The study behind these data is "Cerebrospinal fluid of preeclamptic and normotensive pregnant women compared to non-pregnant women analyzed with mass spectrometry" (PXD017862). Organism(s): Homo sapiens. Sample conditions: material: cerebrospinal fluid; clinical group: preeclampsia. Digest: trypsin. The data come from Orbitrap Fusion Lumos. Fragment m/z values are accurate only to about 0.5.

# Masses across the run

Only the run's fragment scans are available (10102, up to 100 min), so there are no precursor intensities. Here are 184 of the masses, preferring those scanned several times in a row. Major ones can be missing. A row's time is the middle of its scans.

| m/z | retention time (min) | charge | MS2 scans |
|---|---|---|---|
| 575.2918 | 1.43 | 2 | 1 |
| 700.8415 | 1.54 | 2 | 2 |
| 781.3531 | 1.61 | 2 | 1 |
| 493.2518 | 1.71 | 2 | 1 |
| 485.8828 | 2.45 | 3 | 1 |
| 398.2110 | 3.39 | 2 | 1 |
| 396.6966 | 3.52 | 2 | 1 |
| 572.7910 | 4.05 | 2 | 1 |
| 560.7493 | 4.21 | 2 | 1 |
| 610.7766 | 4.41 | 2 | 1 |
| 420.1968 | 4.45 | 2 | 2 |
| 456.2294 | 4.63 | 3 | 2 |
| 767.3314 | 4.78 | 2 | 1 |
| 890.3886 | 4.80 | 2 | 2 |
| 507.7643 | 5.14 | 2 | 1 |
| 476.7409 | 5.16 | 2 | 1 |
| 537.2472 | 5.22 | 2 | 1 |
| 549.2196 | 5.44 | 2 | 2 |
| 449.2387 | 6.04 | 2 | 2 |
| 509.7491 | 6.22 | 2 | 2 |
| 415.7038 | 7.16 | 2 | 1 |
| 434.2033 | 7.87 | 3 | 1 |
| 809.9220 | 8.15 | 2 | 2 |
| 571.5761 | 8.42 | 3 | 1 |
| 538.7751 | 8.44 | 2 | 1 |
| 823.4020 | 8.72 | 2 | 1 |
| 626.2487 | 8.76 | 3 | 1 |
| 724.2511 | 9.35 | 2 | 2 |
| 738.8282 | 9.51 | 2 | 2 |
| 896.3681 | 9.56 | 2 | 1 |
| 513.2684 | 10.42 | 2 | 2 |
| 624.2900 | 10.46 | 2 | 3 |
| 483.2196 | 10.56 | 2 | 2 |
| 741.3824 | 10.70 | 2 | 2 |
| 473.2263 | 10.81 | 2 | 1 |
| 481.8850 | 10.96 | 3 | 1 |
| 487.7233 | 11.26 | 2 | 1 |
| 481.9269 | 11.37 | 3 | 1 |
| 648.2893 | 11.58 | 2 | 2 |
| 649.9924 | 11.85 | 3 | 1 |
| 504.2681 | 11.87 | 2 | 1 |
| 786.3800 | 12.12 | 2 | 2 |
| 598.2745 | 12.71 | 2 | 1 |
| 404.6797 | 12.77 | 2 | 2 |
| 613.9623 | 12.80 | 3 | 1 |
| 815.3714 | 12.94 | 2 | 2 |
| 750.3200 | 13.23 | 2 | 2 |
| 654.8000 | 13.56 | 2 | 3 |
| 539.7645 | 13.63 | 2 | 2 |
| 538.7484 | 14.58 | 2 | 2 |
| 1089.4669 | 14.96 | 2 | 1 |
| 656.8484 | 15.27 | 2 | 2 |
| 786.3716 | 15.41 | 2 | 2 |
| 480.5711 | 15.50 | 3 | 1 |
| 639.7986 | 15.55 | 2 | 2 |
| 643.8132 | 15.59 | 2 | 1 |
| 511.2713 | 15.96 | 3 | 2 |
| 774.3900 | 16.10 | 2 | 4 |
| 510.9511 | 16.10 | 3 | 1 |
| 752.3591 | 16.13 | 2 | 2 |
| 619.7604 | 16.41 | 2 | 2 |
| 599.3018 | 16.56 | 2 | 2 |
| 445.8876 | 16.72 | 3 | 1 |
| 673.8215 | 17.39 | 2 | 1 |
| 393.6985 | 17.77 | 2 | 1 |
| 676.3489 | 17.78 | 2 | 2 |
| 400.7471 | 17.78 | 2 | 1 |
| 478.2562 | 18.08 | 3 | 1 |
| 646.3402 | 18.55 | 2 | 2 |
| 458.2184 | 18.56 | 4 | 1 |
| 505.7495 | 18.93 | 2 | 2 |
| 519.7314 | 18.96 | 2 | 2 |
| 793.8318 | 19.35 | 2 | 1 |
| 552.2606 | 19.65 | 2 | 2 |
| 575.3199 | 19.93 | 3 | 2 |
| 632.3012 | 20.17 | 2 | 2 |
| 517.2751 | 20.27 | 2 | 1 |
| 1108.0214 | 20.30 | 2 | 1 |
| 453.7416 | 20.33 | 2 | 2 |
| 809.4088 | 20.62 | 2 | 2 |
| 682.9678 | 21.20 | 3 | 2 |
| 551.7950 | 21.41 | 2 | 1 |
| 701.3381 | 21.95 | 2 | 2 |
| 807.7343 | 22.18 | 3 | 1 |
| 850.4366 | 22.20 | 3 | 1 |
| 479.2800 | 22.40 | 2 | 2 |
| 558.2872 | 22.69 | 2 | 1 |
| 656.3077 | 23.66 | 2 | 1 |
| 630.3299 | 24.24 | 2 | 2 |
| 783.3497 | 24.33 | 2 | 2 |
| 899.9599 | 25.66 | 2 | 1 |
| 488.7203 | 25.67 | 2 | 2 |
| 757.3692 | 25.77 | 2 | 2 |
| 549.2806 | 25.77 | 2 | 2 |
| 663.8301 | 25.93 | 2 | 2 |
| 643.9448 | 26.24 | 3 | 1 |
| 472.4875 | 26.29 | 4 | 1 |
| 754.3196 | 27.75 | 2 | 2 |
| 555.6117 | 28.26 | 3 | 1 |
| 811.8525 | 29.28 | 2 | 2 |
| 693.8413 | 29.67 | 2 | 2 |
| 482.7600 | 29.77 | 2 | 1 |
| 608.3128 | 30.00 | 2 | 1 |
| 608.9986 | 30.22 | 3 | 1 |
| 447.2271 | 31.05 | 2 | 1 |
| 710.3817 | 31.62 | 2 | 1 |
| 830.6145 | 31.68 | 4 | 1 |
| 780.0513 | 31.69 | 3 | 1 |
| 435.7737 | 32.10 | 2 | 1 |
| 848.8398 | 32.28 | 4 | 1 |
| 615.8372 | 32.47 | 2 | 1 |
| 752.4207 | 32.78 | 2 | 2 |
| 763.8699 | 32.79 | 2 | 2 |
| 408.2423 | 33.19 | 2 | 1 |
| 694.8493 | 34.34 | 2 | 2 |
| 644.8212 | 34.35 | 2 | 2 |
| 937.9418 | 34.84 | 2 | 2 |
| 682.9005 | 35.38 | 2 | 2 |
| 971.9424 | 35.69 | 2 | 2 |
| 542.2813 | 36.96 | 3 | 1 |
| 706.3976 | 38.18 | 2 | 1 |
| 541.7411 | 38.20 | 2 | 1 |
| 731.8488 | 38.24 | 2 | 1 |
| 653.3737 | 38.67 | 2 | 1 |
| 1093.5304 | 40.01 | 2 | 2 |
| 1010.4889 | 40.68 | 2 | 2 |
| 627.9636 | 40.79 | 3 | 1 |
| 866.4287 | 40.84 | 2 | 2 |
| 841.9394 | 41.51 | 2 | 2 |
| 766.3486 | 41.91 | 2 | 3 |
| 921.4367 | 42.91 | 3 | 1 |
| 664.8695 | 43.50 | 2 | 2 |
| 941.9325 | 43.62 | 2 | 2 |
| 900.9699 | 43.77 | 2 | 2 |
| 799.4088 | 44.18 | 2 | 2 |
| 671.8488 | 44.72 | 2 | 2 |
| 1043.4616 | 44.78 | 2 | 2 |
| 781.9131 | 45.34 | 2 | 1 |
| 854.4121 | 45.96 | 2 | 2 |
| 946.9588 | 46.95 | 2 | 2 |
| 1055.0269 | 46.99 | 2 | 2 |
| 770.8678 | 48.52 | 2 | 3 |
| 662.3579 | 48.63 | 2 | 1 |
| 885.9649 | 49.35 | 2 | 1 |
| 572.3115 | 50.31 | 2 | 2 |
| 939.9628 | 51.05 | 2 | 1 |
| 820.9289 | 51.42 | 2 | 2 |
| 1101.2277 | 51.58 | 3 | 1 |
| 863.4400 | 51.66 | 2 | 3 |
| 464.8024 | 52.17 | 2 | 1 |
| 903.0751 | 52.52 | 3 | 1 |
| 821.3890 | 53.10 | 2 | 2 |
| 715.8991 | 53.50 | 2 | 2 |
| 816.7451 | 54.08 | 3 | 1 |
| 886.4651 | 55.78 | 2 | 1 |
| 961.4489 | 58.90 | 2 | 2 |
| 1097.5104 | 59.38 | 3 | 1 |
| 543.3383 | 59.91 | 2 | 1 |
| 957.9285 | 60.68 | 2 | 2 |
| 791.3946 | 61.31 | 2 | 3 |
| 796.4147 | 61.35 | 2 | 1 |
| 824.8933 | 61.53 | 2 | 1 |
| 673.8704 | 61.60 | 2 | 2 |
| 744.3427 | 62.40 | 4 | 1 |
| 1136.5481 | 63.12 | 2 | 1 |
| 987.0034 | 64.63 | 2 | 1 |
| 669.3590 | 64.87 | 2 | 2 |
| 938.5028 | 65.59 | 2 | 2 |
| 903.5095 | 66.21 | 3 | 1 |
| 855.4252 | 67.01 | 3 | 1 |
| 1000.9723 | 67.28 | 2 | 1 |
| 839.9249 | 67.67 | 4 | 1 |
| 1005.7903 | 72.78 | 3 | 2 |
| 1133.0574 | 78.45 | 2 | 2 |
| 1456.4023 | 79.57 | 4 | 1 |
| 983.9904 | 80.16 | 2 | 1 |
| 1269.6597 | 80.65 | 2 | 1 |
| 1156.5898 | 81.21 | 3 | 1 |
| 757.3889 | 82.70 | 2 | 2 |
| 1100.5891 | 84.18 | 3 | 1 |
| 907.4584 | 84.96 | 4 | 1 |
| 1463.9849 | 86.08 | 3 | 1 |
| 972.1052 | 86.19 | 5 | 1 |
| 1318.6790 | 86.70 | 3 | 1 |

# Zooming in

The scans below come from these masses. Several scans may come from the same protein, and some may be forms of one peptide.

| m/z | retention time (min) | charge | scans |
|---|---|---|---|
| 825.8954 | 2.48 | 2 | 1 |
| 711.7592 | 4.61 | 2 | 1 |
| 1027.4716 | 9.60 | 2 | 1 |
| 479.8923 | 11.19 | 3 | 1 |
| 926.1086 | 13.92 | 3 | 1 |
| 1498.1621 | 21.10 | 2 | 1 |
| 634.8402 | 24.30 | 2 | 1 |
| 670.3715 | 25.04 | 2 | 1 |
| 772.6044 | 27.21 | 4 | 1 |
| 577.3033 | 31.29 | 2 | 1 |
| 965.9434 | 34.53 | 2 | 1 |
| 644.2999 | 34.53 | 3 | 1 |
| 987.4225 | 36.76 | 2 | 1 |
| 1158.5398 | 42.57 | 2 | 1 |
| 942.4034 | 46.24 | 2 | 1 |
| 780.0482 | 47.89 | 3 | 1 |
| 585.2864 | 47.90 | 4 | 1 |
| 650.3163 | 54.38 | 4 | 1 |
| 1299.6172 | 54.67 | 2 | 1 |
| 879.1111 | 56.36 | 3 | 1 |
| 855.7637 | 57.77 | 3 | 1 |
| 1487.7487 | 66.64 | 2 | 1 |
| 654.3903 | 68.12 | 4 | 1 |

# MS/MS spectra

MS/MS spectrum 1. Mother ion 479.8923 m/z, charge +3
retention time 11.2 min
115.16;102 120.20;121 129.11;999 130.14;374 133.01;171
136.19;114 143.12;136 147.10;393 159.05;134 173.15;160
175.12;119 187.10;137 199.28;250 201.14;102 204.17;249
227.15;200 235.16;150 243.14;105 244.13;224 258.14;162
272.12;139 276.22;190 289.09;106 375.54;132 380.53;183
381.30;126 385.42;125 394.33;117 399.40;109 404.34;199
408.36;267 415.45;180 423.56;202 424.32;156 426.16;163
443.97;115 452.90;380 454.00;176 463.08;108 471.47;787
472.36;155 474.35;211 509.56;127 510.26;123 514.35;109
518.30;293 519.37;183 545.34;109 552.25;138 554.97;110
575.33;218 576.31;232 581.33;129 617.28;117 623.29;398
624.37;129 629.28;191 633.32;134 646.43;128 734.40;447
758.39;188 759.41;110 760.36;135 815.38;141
Leading candidate: C[Carbamidomethyl]KLEFHAC[Carbamidomethyl]STGK
Conf.: confident, 99%
Annotated peaks: 129.11 [y1-H2O], 623.29 [y6], 147.10 [y1], 408.36 [b6++], 204.17 [y2], 575.33 [y10++], 133.01 [a1], 815.38 [b6], 272.12 [b2-NH3], 552.25 [y5], 760.36 [y7], 624.37 [y6 isotope], 646.43 [b11++], 120.20 [imm F], 443.97 [b7++], 289.09 [b2]

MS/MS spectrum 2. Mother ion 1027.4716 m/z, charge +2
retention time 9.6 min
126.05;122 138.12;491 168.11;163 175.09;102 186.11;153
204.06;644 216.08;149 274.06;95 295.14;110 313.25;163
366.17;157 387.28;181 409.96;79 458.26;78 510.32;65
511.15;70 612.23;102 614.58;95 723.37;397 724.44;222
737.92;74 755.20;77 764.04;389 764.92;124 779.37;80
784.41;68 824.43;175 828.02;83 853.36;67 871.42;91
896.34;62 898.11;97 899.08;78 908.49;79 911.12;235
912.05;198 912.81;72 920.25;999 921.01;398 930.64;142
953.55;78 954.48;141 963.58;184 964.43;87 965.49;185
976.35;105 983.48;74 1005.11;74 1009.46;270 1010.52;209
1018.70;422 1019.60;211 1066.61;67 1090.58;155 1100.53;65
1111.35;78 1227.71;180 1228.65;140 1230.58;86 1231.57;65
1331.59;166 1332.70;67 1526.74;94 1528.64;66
Leading candidate: SQPSQPSDHHETPPAAPDR
Conf.: confident, 99%
Annotated peaks: 920.25 [y17++], 1018.70 [p-H2O++], 723.37 [y7], 764.04 [y14++], 911.12 [y17-H2O++], 724.44 [y7 isotope], 387.28 [y3], 1227.71 [y11], 824.43 [y8], 1331.59 [b12], 313.25 [b3], 1090.58 [y10], 216.08 [b2], 1228.65 [y11 isotope], 295.14 [b3-H2O], 175.09 [y1], 614.58 [y11++], 1526.74 [y14], 871.42 [y16++], 1230.58 [b11], 828.02 [y15++], 458.26 [y4], 953.55 [y9], 511.15 [b5-NH3], 1332.70 [b12 isotope], 510.32 [b5-H2O], 1231.57 [b11 isotope]

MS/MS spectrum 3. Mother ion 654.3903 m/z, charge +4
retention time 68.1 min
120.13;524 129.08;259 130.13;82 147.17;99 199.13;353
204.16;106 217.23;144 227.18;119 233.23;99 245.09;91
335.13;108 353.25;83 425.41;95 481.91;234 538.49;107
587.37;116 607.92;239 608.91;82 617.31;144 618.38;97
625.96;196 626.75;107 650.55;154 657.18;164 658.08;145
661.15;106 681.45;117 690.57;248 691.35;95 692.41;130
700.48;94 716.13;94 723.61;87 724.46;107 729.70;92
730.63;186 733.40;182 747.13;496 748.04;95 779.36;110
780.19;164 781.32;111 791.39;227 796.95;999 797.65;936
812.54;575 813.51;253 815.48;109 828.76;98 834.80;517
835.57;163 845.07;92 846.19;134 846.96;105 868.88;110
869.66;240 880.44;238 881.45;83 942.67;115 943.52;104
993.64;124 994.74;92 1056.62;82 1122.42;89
Leading candidate: ILSILRHQNLLKELQDLALQGAK
Conf.: confident, 99%
Annotated peaks: 796.95 [y21+++], 834.80 [y22+++], 199.13 [a2], 780.19 [b13++], 227.18 [b2], 587.37 [y6], 815.48 [y8], 538.49 [b9++], 147.17 [y1], 700.48 [y7], 1056.62 [y10]

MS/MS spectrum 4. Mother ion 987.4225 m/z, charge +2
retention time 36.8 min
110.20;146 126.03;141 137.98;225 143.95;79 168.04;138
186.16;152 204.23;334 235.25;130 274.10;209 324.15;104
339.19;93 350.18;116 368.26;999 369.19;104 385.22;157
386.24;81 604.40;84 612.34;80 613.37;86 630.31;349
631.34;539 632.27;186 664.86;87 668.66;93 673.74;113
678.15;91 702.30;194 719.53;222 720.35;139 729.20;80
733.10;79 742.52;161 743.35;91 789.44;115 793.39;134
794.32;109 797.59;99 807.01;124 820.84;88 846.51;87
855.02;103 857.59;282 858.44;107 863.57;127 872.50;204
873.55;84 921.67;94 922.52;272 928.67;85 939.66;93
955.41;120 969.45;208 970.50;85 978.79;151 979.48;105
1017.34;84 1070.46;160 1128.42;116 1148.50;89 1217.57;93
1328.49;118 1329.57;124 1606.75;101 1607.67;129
Leading candidate: VMHPETMNTSGHDFEEL
Conf.: confident, 99%
Annotated peaks: 368.26 [b3], 631.34 [y11-H2O++], 857.59 [b15++], 719.53 [b13++], 872.50 [y15++], 110.20 [imm H], 1128.42 [b10], 350.18 [b3-H2O], 789.44 [y6], 369.19 [b3 isotope], 1606.75 [y14], 1148.50 [y10], 846.51 [y7]

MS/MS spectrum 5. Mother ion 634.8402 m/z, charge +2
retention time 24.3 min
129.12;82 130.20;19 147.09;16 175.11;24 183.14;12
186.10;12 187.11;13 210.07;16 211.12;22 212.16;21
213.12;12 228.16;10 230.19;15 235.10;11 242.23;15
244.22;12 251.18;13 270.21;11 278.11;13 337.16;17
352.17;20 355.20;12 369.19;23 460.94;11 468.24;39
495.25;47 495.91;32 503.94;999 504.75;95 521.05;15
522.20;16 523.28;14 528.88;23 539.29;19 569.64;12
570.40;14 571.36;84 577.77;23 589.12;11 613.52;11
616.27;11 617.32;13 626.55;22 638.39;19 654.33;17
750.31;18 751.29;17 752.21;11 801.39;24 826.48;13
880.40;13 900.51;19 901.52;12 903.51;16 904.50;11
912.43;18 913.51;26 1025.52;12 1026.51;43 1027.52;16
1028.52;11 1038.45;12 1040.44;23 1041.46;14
Leading candidate: unassigned

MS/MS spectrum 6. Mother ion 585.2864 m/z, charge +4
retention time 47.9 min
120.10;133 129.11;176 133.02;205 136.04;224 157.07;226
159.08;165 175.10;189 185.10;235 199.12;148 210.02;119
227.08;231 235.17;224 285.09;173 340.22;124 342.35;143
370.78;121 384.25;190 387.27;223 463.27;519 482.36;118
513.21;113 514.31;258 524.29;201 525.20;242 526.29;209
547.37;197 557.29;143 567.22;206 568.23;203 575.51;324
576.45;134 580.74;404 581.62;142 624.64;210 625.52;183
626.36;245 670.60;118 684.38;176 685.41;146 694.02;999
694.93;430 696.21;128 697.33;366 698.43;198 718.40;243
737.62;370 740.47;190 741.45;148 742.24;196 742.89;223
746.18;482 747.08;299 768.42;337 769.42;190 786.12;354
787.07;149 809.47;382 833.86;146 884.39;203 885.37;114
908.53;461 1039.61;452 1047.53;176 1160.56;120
Leading candidate: FHVELAAPSPELYSLHC[Carbamidomethyl]PDR
Conf.: confident, 99%
Annotated peaks: 694.02 [y11++], 463.27 [y11+++], 737.62 [y12++], 697.33 [b6], 786.12 [y13++], 768.42 [b7], 626.36 [b5], 525.20 [b10++], 157.07 [y1-H2O], 136.04 [imm Y], 387.27 [y3], 884.39 [y7], 524.29 [y8++ or y13+++], 698.43 [b6 isotope], 547.37 [y4], 384.25 [b3], 769.42 [b7 isotope], 740.47 [a7], 175.10 [y1], 1047.53 [y8], 684.38 [y5], 285.09 [b2], 120.10 [imm F], 1160.56 [y9], 885.37 [y7 isotope], 513.21 [b4]

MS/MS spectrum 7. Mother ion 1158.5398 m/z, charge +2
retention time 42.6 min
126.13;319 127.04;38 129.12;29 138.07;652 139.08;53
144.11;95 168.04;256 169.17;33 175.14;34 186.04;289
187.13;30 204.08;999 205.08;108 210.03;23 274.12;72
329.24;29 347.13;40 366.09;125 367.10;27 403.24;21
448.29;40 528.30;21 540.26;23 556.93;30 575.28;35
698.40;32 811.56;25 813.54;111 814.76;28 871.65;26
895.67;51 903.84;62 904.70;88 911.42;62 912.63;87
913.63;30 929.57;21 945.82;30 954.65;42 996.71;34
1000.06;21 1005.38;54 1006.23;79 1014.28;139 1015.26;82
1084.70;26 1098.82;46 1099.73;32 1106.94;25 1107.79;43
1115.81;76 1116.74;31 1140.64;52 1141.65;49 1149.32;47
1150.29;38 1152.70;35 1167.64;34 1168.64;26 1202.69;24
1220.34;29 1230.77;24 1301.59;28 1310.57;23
Leading candidate: MSQIDISSGSGLNDGQWHEVR
Conf.: fairly confident, 90%
Annotated peaks: 1006.23 [b10], 274.12 [y2], 911.42 [y7], 1140.64 [y9], 347.13 [b3], 575.28 [b5], 175.14 [y1], 329.24 [b3-H2O], 540.26 [y4], 1310.57 [y11], 403.24 [y3]

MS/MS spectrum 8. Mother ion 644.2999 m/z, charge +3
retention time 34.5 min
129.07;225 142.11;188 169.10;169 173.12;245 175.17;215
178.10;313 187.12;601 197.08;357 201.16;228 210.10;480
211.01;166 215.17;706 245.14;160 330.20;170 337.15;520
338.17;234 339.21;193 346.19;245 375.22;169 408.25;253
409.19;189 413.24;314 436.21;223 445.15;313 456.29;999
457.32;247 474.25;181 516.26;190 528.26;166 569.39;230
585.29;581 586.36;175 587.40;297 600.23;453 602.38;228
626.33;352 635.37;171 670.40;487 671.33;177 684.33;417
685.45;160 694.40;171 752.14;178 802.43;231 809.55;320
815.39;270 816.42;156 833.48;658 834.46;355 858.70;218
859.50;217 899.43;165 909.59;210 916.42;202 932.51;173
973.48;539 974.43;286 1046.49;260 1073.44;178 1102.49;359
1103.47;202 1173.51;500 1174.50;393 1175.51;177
Leading candidate: LTVDDDVAEGTMVGDHTR
Conf.: confident, 99%
Annotated peaks: 215.17 [b2], 187.12 [a2], 585.29 [y5], 973.48 [y9], 1173.51 [y11], 684.33 [y6], 1174.50 [y11 isotope], 1102.49 [y10], 809.55 [y15++], 413.24 [y3], 587.40 [y11++], 974.43 [y9 isotope], 815.39 [y7], 408.25 [y7++], 175.17 [y1], 909.59 [y17++], 1103.47 [y10 isotope], 916.42 [y8], 516.26 [a5], 752.14 [y14++], 586.36 [y5 isotope], 694.40 [y13++], 528.26 [y4], 899.43 [y8-NH3], 685.45 [y6 isotope], 816.42 [y7 isotope]

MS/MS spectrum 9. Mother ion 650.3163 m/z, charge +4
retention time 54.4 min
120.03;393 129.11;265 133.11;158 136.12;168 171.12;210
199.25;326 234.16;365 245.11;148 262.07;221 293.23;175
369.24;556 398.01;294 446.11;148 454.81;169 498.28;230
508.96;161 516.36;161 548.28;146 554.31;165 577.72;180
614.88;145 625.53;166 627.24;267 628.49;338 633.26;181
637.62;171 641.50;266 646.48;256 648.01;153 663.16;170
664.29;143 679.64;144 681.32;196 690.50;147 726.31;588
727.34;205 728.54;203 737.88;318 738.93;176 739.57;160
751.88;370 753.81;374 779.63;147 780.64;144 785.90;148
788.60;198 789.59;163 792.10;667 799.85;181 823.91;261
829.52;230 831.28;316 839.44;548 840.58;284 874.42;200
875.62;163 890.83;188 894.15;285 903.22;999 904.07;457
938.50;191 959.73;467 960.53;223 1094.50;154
Leading candidate: C[Carbamidomethyl]TASNFLGTATHDFHVIVEEPPR
Conf.: confident, 99%
Annotated peaks: 903.22 [y16++], 726.31 [y6], 369.24 [y3], 839.44 [y7], 959.73 [y17++], 120.03 [imm F], 234.16 [a2], 737.88 [y12++], 831.28 [b15++], 840.58 [y7 isotope], 627.24 [y5], 823.91 [y14++], 498.28 [y4], 262.07 [b2], 727.34 [y6 isotope], 874.42 [y15++], 788.60 [y13++], 681.32 [b6], 938.50 [y8], 133.11 [a1]

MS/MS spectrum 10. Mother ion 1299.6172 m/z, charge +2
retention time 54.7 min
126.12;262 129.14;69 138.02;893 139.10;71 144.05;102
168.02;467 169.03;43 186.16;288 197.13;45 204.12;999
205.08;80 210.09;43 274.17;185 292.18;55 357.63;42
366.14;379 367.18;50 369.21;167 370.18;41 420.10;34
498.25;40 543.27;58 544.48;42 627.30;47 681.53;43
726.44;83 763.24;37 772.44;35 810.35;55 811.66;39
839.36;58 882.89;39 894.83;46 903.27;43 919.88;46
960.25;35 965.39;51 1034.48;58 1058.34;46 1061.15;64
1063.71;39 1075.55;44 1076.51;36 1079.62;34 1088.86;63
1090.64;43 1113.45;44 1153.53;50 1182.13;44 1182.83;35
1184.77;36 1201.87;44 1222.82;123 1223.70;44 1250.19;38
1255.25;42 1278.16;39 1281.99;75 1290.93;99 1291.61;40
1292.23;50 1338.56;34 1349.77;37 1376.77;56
The same neutral mass as scan 9, at another charge and at about the same time. Recurring here: that scan's y3, y4, y5, y6 and y7.
Leading candidate: C[Carbamidomethyl]TASNFLGTATHDFHVIVEEPPR
Conf.: fairly confident, 90%
Annotated peaks: 369.21 [y3], 1222.82 [y10], 1290.93 [p-H2O++], 726.44 [y6], 839.36 [y7], 1376.77 [b13], 627.30 [y5], 1075.55 [y9], 1223.70 [y10 isotope], 370.18 [y3 isotope], 498.25 [y4], 1076.51 [y9 isotope], 420.10 [b4]

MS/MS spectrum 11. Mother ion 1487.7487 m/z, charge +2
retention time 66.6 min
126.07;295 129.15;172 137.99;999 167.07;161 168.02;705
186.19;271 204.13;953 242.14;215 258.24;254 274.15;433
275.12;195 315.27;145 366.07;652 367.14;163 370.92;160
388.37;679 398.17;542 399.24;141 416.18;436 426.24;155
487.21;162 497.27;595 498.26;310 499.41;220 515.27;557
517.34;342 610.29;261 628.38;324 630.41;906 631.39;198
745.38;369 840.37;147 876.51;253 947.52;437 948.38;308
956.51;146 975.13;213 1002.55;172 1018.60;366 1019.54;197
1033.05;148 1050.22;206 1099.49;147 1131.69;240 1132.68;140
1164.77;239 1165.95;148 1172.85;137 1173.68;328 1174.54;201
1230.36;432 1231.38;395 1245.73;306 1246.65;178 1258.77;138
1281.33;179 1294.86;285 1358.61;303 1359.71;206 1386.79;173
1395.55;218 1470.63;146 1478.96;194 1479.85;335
Leading candidate: ADQTVLTEDEKKELENLAAMDLELQK
Conf.: confident, 99%
Annotated peaks: 630.41 [y5], 388.37 [y3], 497.27 [b5-H2O], 515.27 [b5], 398.17 [b4-H2O], 947.52 [y8], 416.18 [b4], 745.38 [y6], 1018.60 [y9], 517.34 [y4], 628.38 [b6], 948.38 [y8 isotope], 1245.73 [y11], 1358.61 [b12], 610.29 [b6-H2O], 258.24 [y2-NH3], 876.51 [y7], 1131.69 [y10], 1050.22 [b19++ or y18-H2O++], 1359.71 [b12 isotope], 631.39 [y5 isotope], 1019.54 [y9 isotope], 1478.96 [p-H2O++], 1246.65 [y11 isotope], 129.15 [y1-H2O], 487.21 [a5], 840.37 [b8-H2O], 1470.63 [b13-NH3], 956.51 [b9-NH3], 315.27 [b3], 1132.68 [y10 isotope]

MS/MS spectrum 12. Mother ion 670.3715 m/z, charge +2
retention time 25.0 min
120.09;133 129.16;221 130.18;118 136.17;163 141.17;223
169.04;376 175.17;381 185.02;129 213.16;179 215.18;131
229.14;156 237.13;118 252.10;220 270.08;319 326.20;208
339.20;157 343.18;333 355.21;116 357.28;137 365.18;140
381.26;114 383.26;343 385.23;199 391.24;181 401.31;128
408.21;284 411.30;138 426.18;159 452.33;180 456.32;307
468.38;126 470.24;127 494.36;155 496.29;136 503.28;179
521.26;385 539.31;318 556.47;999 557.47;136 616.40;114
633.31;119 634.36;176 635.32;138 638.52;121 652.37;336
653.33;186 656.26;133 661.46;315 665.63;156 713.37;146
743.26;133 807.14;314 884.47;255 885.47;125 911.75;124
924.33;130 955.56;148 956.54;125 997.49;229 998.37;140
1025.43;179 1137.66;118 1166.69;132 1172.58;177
Leading candidate: IDRLEQELPAR
Conf.: confident, 99%
Annotated peaks: 556.47 [y9++], 175.17 [y1], 343.18 [y3], 661.46 [p-H2O++], 456.32 [y4], 884.47 [b7], 997.49 [b8], 326.20 [y3-NH3], 385.23 [b3], 229.14 [b2], 955.56 [y8], 713.37 [y6], 998.37 [b8 isotope], 357.28 [a3], 470.24 [a4], 885.47 [b7 isotope], 1137.66 [a10]

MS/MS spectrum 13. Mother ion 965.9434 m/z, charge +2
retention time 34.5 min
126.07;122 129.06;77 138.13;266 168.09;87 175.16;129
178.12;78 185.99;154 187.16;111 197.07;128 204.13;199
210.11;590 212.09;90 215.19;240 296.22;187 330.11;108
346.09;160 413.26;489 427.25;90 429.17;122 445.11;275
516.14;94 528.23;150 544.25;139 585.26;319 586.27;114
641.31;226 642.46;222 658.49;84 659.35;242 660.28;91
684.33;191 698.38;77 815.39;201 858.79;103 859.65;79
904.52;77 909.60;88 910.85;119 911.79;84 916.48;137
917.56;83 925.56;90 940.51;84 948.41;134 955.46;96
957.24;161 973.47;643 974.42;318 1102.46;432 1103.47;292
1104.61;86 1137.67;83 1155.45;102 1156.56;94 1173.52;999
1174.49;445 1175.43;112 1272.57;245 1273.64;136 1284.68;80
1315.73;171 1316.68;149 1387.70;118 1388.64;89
Same neutral mass as scan 8, in a different charge state and at about the same time. Shared peaks include that scan's y5, y6, y7, y8, y9, y10, y11 and y17++.
Leading candidate: LTVDDDVAEGTMVGDHTR
Conf.: confident, 99%
Annotated peaks: 1173.52 [y11], 973.47 [y9], 413.26 [y3], 1174.49 [y11 isotope], 1102.46 [y10], 585.26 [y5], 974.42 [y9 isotope], 1103.47 [y10 isotope], 1272.57 [y12], 659.35 [b6], 215.19 [b2], 641.31 [b6-H2O], 815.39 [y7], 684.33 [y6], 296.22 [b3-H2O], 528.23 [y4], 544.25 [b5], 916.48 [y8], 1273.64 [y12 isotope], 175.16 [y1], 197.07 [b2-H2O], 429.17 [b4], 1387.70 [y13], 586.27 [y5 isotope], 858.79 [y16++], 955.46 [y9-H2O], 660.28 [b6 isotope], 1388.64 [y13 isotope], 909.60 [y17++], 940.51 [b9-H2O], 917.56 [y8 isotope]

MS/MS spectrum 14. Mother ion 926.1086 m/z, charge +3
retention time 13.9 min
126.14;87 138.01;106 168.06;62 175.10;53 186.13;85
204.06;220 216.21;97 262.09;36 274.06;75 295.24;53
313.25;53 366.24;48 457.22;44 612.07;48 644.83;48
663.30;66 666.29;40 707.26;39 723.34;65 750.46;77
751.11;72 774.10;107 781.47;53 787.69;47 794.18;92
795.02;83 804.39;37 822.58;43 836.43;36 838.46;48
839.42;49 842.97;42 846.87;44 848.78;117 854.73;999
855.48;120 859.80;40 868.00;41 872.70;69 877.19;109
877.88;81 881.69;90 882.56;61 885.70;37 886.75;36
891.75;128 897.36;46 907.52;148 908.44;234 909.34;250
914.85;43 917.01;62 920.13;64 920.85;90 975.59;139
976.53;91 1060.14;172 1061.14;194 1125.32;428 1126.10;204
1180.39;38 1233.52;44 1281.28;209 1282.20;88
Compared with scan 2, the neutral mass is about 722.38 Da heavier. The peaks in common include scan 2's b2, b3 and y1. Moved by the same mass, divided by the ion's charge: that scan's y11++ to 975.59 (y17++ here), y14++ to 1125.32 (y20++ here), y17++ to 1281.28 (y23++ here).
Leading candidate: SQPSQPSDHHETPPAAPDRNPQNIR
Conf.: fairly confident, 90%
Annotated peaks: 854.73 [y23+++], 1125.32 [y20++], 1281.28 [y23++], 975.59 [y17++], 774.10 [y14++], 216.21 [b2], 313.25 [b3], 175.10 [y1], 295.24 [b3-H2O], 838.46 [y15++]

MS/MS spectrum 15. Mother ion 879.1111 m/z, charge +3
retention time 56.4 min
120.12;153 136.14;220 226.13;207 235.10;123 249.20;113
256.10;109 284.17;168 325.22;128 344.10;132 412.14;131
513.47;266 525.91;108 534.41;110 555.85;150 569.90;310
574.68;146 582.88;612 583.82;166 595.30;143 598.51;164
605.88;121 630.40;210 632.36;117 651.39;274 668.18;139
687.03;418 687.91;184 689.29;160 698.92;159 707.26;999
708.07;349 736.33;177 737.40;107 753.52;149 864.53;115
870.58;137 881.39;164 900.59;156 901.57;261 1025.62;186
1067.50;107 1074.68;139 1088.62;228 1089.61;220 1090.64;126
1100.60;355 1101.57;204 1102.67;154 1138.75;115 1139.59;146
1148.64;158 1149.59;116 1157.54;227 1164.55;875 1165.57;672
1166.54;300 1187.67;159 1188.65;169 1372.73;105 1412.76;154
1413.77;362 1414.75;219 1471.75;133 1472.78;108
Leading candidate: RKAFC[Carbamidomethyl]SFQIYAVPWQGTM[Oxidation]TLSK
Conf.: fairly confident, 90%
Annotated peaks: 1164.55 [y10], 1165.57 [y10 isotope], 582.88 [y10++], 687.03 [b11++], 569.90 [b9++], 651.39 [b10++], 513.47 [b8++], 136.14 [imm Y], 1025.62 [b8], 736.33 [b12++ or y7-NH3], 881.39 [y8], 120.12 [imm F], 753.52 [y7], 595.30 [y5], 668.18 [y12++], 1471.75 [b12], 632.36 [y11++], 1138.75 [b9], 534.41 [y9++], 1472.78 [b12 isotope], 1067.50 [y9], 1372.73 [b11]

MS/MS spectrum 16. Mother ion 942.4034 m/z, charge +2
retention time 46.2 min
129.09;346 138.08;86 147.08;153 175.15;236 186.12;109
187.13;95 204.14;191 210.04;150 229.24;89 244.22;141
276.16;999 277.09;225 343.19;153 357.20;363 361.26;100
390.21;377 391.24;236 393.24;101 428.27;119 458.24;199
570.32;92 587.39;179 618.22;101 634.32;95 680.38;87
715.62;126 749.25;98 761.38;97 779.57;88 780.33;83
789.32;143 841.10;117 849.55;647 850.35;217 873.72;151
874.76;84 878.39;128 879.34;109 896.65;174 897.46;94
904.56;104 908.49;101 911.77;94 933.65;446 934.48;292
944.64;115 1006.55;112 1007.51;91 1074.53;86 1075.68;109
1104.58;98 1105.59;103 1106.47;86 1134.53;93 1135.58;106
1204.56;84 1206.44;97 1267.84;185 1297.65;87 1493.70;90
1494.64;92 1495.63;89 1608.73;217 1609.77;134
Leading candidate: SDEGKYTC[Carbamidomethyl]FAENFMGK
Conf.: fairly confident, 90%
Annotated peaks: 933.65 [p-H2O++], 129.09 [y1-H2O], 175.15 [a2], 204.14 [y2], 147.08 [y1], 186.12 [y2-H2O], 361.26 [a4], 680.38 [b6], 1204.56 [y10]

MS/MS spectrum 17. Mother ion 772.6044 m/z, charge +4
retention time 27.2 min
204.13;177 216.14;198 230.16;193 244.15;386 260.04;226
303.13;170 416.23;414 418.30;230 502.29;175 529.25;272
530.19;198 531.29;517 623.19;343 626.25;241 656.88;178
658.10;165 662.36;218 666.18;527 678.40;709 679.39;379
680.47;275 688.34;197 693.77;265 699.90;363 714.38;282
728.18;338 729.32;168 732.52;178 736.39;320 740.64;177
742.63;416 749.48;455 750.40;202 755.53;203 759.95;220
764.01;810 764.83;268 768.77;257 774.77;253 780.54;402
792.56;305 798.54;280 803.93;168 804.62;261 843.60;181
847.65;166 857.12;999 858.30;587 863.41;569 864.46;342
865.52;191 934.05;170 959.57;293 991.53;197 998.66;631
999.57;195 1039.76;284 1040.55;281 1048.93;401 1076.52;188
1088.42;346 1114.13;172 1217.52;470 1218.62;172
Leading candidate: GERGEDSSEEKHLEEPGETQNAFLNER
Conf.: confident, 99%
Annotated peaks: 857.12 [b15++], 678.40 [y5], 998.66 [b18++], 863.41 [y7], 666.18 [b18+++], 531.29 [y4], 749.48 [y6], 742.63 [b20+++], 1048.93 [b19++], 679.39 [y5 isotope], 699.90 [b19+++], 623.19 [b17+++], 864.46 [y7 isotope], 728.18 [b13++], 792.56 [b14++], 714.38 [b7-NH3 or y18+++], 529.25 [b5], 626.25 [b6-H2O], 418.30 [y3], 750.40 [y6 isotope], 688.34 [y12++], 991.53 [y8], 1076.52 [b10]

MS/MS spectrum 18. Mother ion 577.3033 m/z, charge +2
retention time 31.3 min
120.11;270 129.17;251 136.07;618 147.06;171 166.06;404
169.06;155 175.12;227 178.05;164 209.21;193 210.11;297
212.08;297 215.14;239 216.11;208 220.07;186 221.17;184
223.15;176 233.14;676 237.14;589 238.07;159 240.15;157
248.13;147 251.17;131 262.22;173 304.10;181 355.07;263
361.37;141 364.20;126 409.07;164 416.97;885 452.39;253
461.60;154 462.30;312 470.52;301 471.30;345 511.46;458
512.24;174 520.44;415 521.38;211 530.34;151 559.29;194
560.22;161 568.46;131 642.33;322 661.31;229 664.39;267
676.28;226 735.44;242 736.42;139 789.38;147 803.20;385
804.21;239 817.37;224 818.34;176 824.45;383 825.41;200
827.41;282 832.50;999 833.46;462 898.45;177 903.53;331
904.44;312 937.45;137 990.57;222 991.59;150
Leading candidate: YSAPANLYVR
Conf.: fairly confident, 90%
Not ruled out: KSNTKAYGER (doubtful, 5%)
The fragments do not clearly separate these candidates.
Annotated peaks under the best match: 832.50 [y7], 416.97 [y7++], 233.14 [b2-H2O], 833.46 [y7 isotope], 903.53 [y8], 664.39 [y5], 452.39 [y8++], 735.44 [y6], 175.12 [y1], 990.57 [y9], 304.10 [b3-H2O], 223.15 [a2], 991.59 [y9 isotope], 736.42 [y6 isotope], 251.17 [b2], 568.46 [p-H2O++]

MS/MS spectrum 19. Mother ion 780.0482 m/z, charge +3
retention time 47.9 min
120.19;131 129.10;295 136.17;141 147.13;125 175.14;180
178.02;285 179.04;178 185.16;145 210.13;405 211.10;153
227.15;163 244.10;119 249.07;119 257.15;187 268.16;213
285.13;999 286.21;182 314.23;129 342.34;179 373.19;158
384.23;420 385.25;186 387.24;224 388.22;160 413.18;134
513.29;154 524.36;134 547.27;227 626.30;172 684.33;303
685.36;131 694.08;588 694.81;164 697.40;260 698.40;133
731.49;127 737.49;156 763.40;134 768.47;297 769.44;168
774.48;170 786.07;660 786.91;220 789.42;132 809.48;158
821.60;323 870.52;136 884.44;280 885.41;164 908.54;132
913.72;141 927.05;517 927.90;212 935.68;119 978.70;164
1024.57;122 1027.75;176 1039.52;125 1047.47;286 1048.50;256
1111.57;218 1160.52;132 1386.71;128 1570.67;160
Same neutral mass as scan 6, in a different charge state and at about the same time. Recurring here: that scan's y4, y5, y7, y8, y9, y11++, y12++ and y13++.
Leading candidate: FHVELAAPSPELYSLHC[Carbamidomethyl]PDR
Conf.: confident, 99%
Annotated peaks: 285.13 [b2], 786.07 [y13++], 694.08 [y11++], 384.23 [b3], 821.60 [y14++], 684.33 [y5], 768.47 [b7], 1047.47 [y8], 884.44 [y7], 697.40 [b6], 547.27 [y4], 387.24 [y3], 257.15 [a2 or b4++], 175.14 [y1], 1027.75 [y18++], 626.30 [b5], 769.44 [b7 isotope], 885.41 [y7 isotope], 1570.67 [y13], 737.49 [y12++], 513.29 [b4], 136.17 [imm Y], 913.72 [y16++], 524.36 [y8++ or y13+++], 698.40 [b6 isotope], 1160.52 [y9], 120.19 [imm F], 685.36 [y5 isotope], 1386.71 [y11]

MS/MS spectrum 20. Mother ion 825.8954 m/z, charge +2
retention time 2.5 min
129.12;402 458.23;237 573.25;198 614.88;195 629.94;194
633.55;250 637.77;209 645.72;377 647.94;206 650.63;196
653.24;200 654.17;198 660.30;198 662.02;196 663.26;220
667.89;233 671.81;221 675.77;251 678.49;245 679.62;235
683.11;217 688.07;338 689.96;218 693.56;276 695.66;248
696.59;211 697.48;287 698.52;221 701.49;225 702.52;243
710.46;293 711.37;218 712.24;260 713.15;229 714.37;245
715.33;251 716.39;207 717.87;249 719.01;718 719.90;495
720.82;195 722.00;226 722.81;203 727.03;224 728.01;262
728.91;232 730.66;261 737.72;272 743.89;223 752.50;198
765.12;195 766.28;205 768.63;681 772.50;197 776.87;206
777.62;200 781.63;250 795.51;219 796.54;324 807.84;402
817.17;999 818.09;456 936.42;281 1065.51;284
Leading candidate: DVKDKETTENENTK
Conf.: confident, 99%
Annotated peaks: 817.17 [p-H2O++], 719.01 [y12++], 768.63 [y13++], 129.12 [y1-H2O], 645.72 [b11++ or y11-H2O++], 697.48 [b6-H2O], 1065.51 [y9], 936.42 [y8], 715.33 [b6], 458.23 [b4]

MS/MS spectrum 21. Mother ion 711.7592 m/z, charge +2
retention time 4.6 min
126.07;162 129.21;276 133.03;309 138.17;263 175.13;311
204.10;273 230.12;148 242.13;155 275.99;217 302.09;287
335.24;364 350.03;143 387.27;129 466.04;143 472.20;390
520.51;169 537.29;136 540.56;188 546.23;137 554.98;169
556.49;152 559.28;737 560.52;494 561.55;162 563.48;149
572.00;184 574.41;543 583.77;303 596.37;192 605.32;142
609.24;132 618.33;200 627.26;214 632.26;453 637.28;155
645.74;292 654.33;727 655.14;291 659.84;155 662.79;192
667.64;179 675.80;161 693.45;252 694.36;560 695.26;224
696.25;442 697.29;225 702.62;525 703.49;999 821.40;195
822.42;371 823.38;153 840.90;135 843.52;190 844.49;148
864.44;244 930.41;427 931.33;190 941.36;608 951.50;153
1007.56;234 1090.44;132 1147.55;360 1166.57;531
Leading candidate: DC[Carbamidomethyl]GC[Carbamidomethyl]SFHSHC[Carbamidomethyl]R
Conf.: confident, 99%
Annotated peaks: 559.28 [y4], 654.33 [y10++], 574.41 [y9++], 702.62 [p-H2O++], 696.25 [y5], 930.41 [y7], 472.20 [y3], 335.24 [y2], 1147.55 [y9], 175.13 [y1], 697.29 [y5 isotope], 275.99 [b2], 843.52 [y6], 931.33 [y7 isotope], 1090.44 [y8]

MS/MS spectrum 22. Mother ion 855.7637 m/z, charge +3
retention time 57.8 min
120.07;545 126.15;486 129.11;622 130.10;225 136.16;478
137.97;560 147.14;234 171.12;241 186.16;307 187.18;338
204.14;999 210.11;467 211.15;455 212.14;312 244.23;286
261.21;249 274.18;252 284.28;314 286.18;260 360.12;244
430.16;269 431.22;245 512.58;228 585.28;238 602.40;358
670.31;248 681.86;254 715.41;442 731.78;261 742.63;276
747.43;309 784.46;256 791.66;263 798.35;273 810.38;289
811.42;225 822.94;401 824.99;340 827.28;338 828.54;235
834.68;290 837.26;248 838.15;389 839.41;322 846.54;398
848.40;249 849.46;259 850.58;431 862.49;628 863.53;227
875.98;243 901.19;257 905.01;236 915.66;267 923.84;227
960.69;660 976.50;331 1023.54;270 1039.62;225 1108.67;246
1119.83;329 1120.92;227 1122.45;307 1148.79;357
Leading candidate: VDDEMPQHAVLSGPNLFINNLNK
Conf.: fairly confident, 90%
Annotated peaks: 862.49 [y7], 129.11 [y1-H2O], 120.07 [imm F], 715.41 [y6], 822.94 [y22+++], 602.40 [y5], 187.18 [a2], 1122.45 [b10], 244.23 [y2-NH3], 1023.54 [b9], 784.46 [y21+++], 261.21 [y2], 875.98 [y16++], 585.28 [y5-NH3], 147.14 [y1], 512.58 [b9++], 863.53 [y7 isotope], 1039.62 [b19++]

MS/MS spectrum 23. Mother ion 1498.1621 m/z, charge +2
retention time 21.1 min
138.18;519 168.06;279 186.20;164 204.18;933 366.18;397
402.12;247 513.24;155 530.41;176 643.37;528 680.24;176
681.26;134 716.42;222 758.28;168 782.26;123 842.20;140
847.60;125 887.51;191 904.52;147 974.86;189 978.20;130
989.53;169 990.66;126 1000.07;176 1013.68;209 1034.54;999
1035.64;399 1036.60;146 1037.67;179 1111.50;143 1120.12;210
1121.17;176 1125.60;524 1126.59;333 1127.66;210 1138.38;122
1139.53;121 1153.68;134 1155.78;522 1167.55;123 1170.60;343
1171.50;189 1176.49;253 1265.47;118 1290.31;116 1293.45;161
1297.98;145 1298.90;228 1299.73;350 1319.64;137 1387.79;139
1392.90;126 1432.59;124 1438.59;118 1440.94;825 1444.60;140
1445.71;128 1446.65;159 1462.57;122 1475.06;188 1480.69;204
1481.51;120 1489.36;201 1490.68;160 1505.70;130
Leading candidate: DPADASEAHESSSRGEAGAPGEEDIQGPTK
Conf.: fairly confident, 90%
Annotated peaks: 1440.94 [y29++], 643.37 [y6], 1155.78 [y23++], 1170.60 [y11], 402.12 [y4], 1298.90 [y13 or y26++], 1480.69 [b15-NH3 or y15-H2O], 1489.36 [p-H2O++], 887.51 [y8], 1171.50 [y11 isotope], 530.41 [y5], 758.28 [y7], 513.24 [y5-NH3], 1153.68 [y11-NH3]

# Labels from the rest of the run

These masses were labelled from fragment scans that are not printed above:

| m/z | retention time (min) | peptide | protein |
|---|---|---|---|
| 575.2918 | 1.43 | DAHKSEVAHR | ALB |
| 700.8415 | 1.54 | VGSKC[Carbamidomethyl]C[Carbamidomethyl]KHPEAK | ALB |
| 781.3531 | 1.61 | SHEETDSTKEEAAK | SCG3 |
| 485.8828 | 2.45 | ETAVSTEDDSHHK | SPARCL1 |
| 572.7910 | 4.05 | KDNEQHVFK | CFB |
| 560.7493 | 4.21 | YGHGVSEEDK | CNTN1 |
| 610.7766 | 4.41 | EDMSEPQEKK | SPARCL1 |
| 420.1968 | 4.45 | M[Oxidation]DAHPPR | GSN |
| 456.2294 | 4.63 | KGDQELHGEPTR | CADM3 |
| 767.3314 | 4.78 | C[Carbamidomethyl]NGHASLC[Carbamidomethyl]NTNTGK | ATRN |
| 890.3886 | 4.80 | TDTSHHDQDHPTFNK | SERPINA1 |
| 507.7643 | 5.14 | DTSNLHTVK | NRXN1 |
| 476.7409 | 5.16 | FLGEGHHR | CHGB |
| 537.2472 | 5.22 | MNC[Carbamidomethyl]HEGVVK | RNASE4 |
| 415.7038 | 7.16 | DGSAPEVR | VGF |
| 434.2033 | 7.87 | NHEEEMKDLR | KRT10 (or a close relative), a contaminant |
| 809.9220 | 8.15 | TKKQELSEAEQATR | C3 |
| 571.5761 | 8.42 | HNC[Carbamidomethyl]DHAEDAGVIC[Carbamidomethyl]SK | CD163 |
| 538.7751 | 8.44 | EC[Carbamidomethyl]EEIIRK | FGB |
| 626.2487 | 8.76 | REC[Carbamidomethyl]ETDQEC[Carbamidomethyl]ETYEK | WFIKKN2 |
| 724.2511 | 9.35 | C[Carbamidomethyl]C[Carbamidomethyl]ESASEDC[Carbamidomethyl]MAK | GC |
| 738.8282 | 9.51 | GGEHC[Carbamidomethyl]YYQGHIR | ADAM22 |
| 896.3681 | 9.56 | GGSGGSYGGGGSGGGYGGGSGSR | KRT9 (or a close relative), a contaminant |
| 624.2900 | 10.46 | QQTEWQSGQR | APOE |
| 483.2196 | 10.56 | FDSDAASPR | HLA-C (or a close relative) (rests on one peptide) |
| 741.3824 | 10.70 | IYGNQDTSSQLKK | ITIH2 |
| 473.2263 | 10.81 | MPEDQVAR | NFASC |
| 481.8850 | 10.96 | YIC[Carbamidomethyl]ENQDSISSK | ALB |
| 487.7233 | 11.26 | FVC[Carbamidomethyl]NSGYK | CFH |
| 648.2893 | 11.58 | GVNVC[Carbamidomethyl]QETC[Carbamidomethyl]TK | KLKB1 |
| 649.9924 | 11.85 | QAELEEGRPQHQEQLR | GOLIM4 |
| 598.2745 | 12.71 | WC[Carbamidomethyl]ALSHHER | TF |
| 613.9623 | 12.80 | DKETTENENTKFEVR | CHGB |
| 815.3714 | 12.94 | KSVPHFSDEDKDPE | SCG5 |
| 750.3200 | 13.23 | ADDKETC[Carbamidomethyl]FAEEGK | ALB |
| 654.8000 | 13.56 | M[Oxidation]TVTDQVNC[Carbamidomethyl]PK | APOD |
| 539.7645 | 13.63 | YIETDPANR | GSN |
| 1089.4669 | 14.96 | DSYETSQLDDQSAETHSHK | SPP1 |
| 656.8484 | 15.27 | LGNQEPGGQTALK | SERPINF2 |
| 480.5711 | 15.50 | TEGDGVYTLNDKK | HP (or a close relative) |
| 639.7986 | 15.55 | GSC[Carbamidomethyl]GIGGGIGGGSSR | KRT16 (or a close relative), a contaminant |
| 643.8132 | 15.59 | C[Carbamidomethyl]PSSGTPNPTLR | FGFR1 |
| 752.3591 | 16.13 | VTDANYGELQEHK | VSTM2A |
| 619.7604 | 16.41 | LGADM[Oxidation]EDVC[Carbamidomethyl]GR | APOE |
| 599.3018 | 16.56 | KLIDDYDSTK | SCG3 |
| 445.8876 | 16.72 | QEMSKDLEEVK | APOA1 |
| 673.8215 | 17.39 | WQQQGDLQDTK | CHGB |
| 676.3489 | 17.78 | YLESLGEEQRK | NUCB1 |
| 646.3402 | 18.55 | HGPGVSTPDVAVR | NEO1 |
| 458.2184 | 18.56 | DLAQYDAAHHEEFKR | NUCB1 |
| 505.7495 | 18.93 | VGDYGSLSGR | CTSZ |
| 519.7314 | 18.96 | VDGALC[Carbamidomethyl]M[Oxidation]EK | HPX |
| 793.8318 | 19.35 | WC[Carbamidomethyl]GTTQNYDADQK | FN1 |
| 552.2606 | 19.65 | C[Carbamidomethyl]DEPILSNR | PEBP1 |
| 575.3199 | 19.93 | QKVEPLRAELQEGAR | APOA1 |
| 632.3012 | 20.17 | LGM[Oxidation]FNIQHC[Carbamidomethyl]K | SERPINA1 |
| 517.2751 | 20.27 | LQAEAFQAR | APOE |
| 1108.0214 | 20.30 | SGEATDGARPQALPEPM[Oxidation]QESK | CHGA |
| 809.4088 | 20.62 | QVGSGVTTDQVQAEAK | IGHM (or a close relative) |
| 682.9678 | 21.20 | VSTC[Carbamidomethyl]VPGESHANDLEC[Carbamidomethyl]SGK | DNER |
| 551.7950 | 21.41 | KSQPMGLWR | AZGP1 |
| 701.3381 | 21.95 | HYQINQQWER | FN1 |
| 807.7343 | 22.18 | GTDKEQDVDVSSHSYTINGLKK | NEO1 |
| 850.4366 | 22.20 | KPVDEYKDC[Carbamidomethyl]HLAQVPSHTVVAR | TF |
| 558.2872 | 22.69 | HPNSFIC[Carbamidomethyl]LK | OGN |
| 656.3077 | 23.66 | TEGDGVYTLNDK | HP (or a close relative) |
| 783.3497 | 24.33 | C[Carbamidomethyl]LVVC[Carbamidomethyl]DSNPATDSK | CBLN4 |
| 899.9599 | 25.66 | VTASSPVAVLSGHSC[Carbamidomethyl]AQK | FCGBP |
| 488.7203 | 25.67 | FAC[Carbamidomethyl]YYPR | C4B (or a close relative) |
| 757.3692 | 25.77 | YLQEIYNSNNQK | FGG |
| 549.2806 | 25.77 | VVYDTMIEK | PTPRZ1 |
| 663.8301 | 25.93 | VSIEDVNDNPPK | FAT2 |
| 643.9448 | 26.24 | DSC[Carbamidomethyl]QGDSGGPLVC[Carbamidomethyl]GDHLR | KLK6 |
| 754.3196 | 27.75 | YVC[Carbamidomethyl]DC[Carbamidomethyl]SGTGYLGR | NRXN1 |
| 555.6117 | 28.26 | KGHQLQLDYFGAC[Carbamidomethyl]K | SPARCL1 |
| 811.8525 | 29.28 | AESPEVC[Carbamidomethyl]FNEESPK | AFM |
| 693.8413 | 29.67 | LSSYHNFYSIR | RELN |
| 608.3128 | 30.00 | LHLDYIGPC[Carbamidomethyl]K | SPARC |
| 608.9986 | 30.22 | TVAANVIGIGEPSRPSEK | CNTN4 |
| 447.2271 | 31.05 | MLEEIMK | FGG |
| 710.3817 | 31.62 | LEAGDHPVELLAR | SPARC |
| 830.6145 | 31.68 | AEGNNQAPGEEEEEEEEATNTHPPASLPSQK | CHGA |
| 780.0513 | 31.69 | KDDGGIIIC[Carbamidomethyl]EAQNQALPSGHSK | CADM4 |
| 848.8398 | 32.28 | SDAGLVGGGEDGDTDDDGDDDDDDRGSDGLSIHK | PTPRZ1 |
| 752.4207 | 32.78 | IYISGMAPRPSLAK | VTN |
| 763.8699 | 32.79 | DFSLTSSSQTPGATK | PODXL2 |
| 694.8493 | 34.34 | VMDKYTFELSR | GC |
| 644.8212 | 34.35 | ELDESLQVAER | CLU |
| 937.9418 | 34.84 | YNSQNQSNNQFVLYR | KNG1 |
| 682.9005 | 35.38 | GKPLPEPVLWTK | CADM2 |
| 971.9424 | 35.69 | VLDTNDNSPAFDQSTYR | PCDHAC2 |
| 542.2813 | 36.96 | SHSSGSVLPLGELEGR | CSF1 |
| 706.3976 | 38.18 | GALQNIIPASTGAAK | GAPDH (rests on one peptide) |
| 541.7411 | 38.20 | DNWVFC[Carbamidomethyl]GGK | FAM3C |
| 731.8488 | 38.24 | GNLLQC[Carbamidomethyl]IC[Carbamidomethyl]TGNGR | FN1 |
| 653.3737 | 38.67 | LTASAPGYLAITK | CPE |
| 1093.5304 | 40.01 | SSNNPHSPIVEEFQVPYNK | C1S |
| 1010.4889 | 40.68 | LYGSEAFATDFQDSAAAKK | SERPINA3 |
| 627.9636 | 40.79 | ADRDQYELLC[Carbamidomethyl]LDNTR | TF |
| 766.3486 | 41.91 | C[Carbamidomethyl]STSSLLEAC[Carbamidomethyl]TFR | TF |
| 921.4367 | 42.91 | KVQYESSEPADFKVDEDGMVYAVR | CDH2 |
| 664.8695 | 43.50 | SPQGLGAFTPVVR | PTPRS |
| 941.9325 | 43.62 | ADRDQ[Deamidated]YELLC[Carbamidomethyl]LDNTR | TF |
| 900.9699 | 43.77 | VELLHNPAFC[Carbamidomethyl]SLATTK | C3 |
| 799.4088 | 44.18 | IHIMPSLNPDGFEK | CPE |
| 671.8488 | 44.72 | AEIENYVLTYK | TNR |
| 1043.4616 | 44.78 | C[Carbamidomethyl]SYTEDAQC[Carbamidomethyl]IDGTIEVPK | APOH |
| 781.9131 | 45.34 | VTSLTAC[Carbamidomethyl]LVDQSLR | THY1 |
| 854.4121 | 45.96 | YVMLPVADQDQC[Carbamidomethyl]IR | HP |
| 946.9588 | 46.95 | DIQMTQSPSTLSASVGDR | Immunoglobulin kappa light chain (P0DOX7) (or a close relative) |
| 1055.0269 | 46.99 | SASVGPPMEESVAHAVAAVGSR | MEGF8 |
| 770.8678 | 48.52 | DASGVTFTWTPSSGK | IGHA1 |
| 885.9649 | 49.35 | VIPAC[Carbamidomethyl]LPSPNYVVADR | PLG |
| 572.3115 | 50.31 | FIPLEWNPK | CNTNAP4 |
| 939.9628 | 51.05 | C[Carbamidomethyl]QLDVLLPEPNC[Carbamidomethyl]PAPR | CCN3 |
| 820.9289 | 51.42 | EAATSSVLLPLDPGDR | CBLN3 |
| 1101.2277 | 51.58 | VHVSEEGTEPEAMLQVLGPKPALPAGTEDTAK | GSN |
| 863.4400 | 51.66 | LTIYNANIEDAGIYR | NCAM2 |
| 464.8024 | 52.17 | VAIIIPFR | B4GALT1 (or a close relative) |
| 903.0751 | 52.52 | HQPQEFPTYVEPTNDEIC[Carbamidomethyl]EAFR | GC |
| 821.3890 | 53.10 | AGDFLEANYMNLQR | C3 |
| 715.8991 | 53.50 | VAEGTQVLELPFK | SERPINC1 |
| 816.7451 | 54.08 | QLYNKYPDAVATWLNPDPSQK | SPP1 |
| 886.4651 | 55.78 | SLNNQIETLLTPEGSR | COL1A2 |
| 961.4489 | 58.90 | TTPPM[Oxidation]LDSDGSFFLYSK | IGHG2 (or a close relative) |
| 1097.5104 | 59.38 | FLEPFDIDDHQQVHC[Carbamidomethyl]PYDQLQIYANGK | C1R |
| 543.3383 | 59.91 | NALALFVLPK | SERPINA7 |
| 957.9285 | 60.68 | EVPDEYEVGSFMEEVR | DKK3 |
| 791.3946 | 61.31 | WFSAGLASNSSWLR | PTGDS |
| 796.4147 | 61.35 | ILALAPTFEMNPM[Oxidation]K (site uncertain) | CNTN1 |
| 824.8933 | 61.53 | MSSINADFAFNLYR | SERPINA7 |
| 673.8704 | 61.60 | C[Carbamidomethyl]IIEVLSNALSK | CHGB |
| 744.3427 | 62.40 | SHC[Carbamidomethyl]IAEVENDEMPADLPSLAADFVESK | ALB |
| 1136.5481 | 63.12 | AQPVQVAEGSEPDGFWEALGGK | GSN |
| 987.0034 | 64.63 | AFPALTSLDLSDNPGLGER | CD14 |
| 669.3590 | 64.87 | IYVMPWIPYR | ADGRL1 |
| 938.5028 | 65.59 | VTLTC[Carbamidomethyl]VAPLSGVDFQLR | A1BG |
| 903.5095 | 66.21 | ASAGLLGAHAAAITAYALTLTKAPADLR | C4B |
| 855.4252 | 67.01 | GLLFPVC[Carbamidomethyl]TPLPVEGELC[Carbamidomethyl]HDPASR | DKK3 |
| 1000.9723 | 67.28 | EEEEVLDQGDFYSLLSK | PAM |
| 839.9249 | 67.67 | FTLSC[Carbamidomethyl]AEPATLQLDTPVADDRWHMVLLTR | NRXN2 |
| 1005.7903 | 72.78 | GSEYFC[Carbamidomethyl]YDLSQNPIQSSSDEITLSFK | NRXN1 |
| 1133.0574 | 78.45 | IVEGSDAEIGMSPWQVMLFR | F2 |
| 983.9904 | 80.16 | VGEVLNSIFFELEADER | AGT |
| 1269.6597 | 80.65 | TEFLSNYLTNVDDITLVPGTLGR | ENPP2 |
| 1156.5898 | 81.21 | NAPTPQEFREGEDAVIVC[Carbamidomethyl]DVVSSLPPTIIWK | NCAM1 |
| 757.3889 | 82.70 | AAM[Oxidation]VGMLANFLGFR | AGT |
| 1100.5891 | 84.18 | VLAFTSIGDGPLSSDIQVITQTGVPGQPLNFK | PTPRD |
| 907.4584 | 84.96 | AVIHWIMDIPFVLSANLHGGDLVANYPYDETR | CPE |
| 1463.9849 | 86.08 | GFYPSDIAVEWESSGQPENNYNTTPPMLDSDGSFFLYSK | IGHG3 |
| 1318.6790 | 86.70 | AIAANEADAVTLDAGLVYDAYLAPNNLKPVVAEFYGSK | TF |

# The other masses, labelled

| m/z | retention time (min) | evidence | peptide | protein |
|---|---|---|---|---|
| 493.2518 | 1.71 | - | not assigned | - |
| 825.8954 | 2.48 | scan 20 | DVKDKETTENENTK | CHGB |
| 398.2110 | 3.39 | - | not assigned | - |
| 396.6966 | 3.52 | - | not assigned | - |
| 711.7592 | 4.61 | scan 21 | DC[Carbamidomethyl]GC[Carbamidomethyl]SFHSHC[Carbamidomethyl]R | MEGF8 |
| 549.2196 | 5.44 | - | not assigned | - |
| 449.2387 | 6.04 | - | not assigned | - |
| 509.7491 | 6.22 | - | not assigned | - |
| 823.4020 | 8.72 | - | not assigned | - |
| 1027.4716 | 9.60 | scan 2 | SQPSQPSDHHETPPAAPDR | CHL1 |
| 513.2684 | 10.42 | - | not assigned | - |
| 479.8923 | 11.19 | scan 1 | C[Carbamidomethyl]KLEFHAC[Carbamidomethyl]STGK | SPOCK1 |
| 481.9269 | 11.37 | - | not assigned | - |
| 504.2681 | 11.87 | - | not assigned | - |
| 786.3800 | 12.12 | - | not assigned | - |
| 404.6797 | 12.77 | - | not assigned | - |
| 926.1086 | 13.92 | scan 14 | SQPSQPSDHHETPPAAPDRNPQNIR | CHL1 |
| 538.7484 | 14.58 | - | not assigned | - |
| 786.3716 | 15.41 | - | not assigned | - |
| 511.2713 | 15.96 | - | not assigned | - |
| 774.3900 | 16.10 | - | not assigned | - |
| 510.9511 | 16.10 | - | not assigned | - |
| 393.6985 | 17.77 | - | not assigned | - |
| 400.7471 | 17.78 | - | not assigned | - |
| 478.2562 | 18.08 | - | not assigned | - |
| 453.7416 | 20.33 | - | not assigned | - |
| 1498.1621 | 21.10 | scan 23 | DPADASEAHESSSRGEAGAPGEEDIQGPTK | CHGB |
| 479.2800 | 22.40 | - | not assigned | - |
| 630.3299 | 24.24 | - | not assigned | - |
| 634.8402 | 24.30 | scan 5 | not assigned | - |
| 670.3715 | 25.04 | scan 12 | IDRLEQELPAR | NPTXR |
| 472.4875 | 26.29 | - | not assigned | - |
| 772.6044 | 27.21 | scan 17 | GERGEDSSEEKHLEEPGETQNAFLNER | CHGB |
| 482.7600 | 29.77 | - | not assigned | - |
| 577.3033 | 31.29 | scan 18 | YSAPANLYVR | PTPRD (or a close relative) |
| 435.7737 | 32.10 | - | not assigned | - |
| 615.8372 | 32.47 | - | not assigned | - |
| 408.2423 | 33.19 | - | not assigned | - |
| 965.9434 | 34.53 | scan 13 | LTVDDDVAEGTMVGDHTR | NRXN3 |
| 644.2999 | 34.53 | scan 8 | LTVDDDVAEGTMVGDHTR | NRXN3 |
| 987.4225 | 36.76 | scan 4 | VMHPETMNTSGHDFEEL | SERPINI1 |
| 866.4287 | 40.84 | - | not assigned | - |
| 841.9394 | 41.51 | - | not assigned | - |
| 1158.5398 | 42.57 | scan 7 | MSQIDISSGSGLNDGQWHEVR | CNTNAP2 |
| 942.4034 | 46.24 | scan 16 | SDEGKYTC[Carbamidomethyl]FAENFMGK | CNTN2 |
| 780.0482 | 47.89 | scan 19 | FHVELAAPSPELYSLHC[Carbamidomethyl]PDR | MEGF8 |
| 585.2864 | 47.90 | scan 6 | FHVELAAPSPELYSLHC[Carbamidomethyl]PDR | MEGF8 |
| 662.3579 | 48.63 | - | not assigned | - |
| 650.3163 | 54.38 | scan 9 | C[Carbamidomethyl]TASNFLGTATHDFHVIVEEPPR | CHL1 |
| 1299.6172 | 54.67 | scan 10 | C[Carbamidomethyl]TASNFLGTATHDFHVIVEEPPR | CHL1 |
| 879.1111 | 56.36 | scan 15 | RKAFC[Carbamidomethyl]SFQIYAVPWQGTM[Oxidation]TLSK | CST3 |
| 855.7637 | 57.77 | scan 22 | VDDEMPQHAVLSGPNLFINNLNK | CADM1 |
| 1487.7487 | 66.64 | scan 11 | ADQTVLTEDEKKELENLAAMDLELQK | CHGB |
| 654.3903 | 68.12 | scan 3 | ILSILRHQNLLKELQDLALQGAK | CHGA |
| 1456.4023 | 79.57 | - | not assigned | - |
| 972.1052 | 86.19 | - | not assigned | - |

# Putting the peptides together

- Scans 2, 9, 10 and 14: 3 peptides of Neural cell adhesion molecule L1-like protein (CHL1, O00533). These scans cover residues 310-332 and 695-719 of its 1208 residues.
- Scans 6, 19 and 21: 2 peptides of Multiple epidermal growth factor-like domains protein 8 (MEGF8, Q7Z7M0). These scans cover residues 1162-1172 and 1694-1713 of its 2845 residues.
- Scans 11, 17, 20 and 23: 4 peptides of Secretogranin-1 (CHGB, P05060). These scans cover residues 67-80, 88-117, 176-202 and 643-668 of its 677 residues.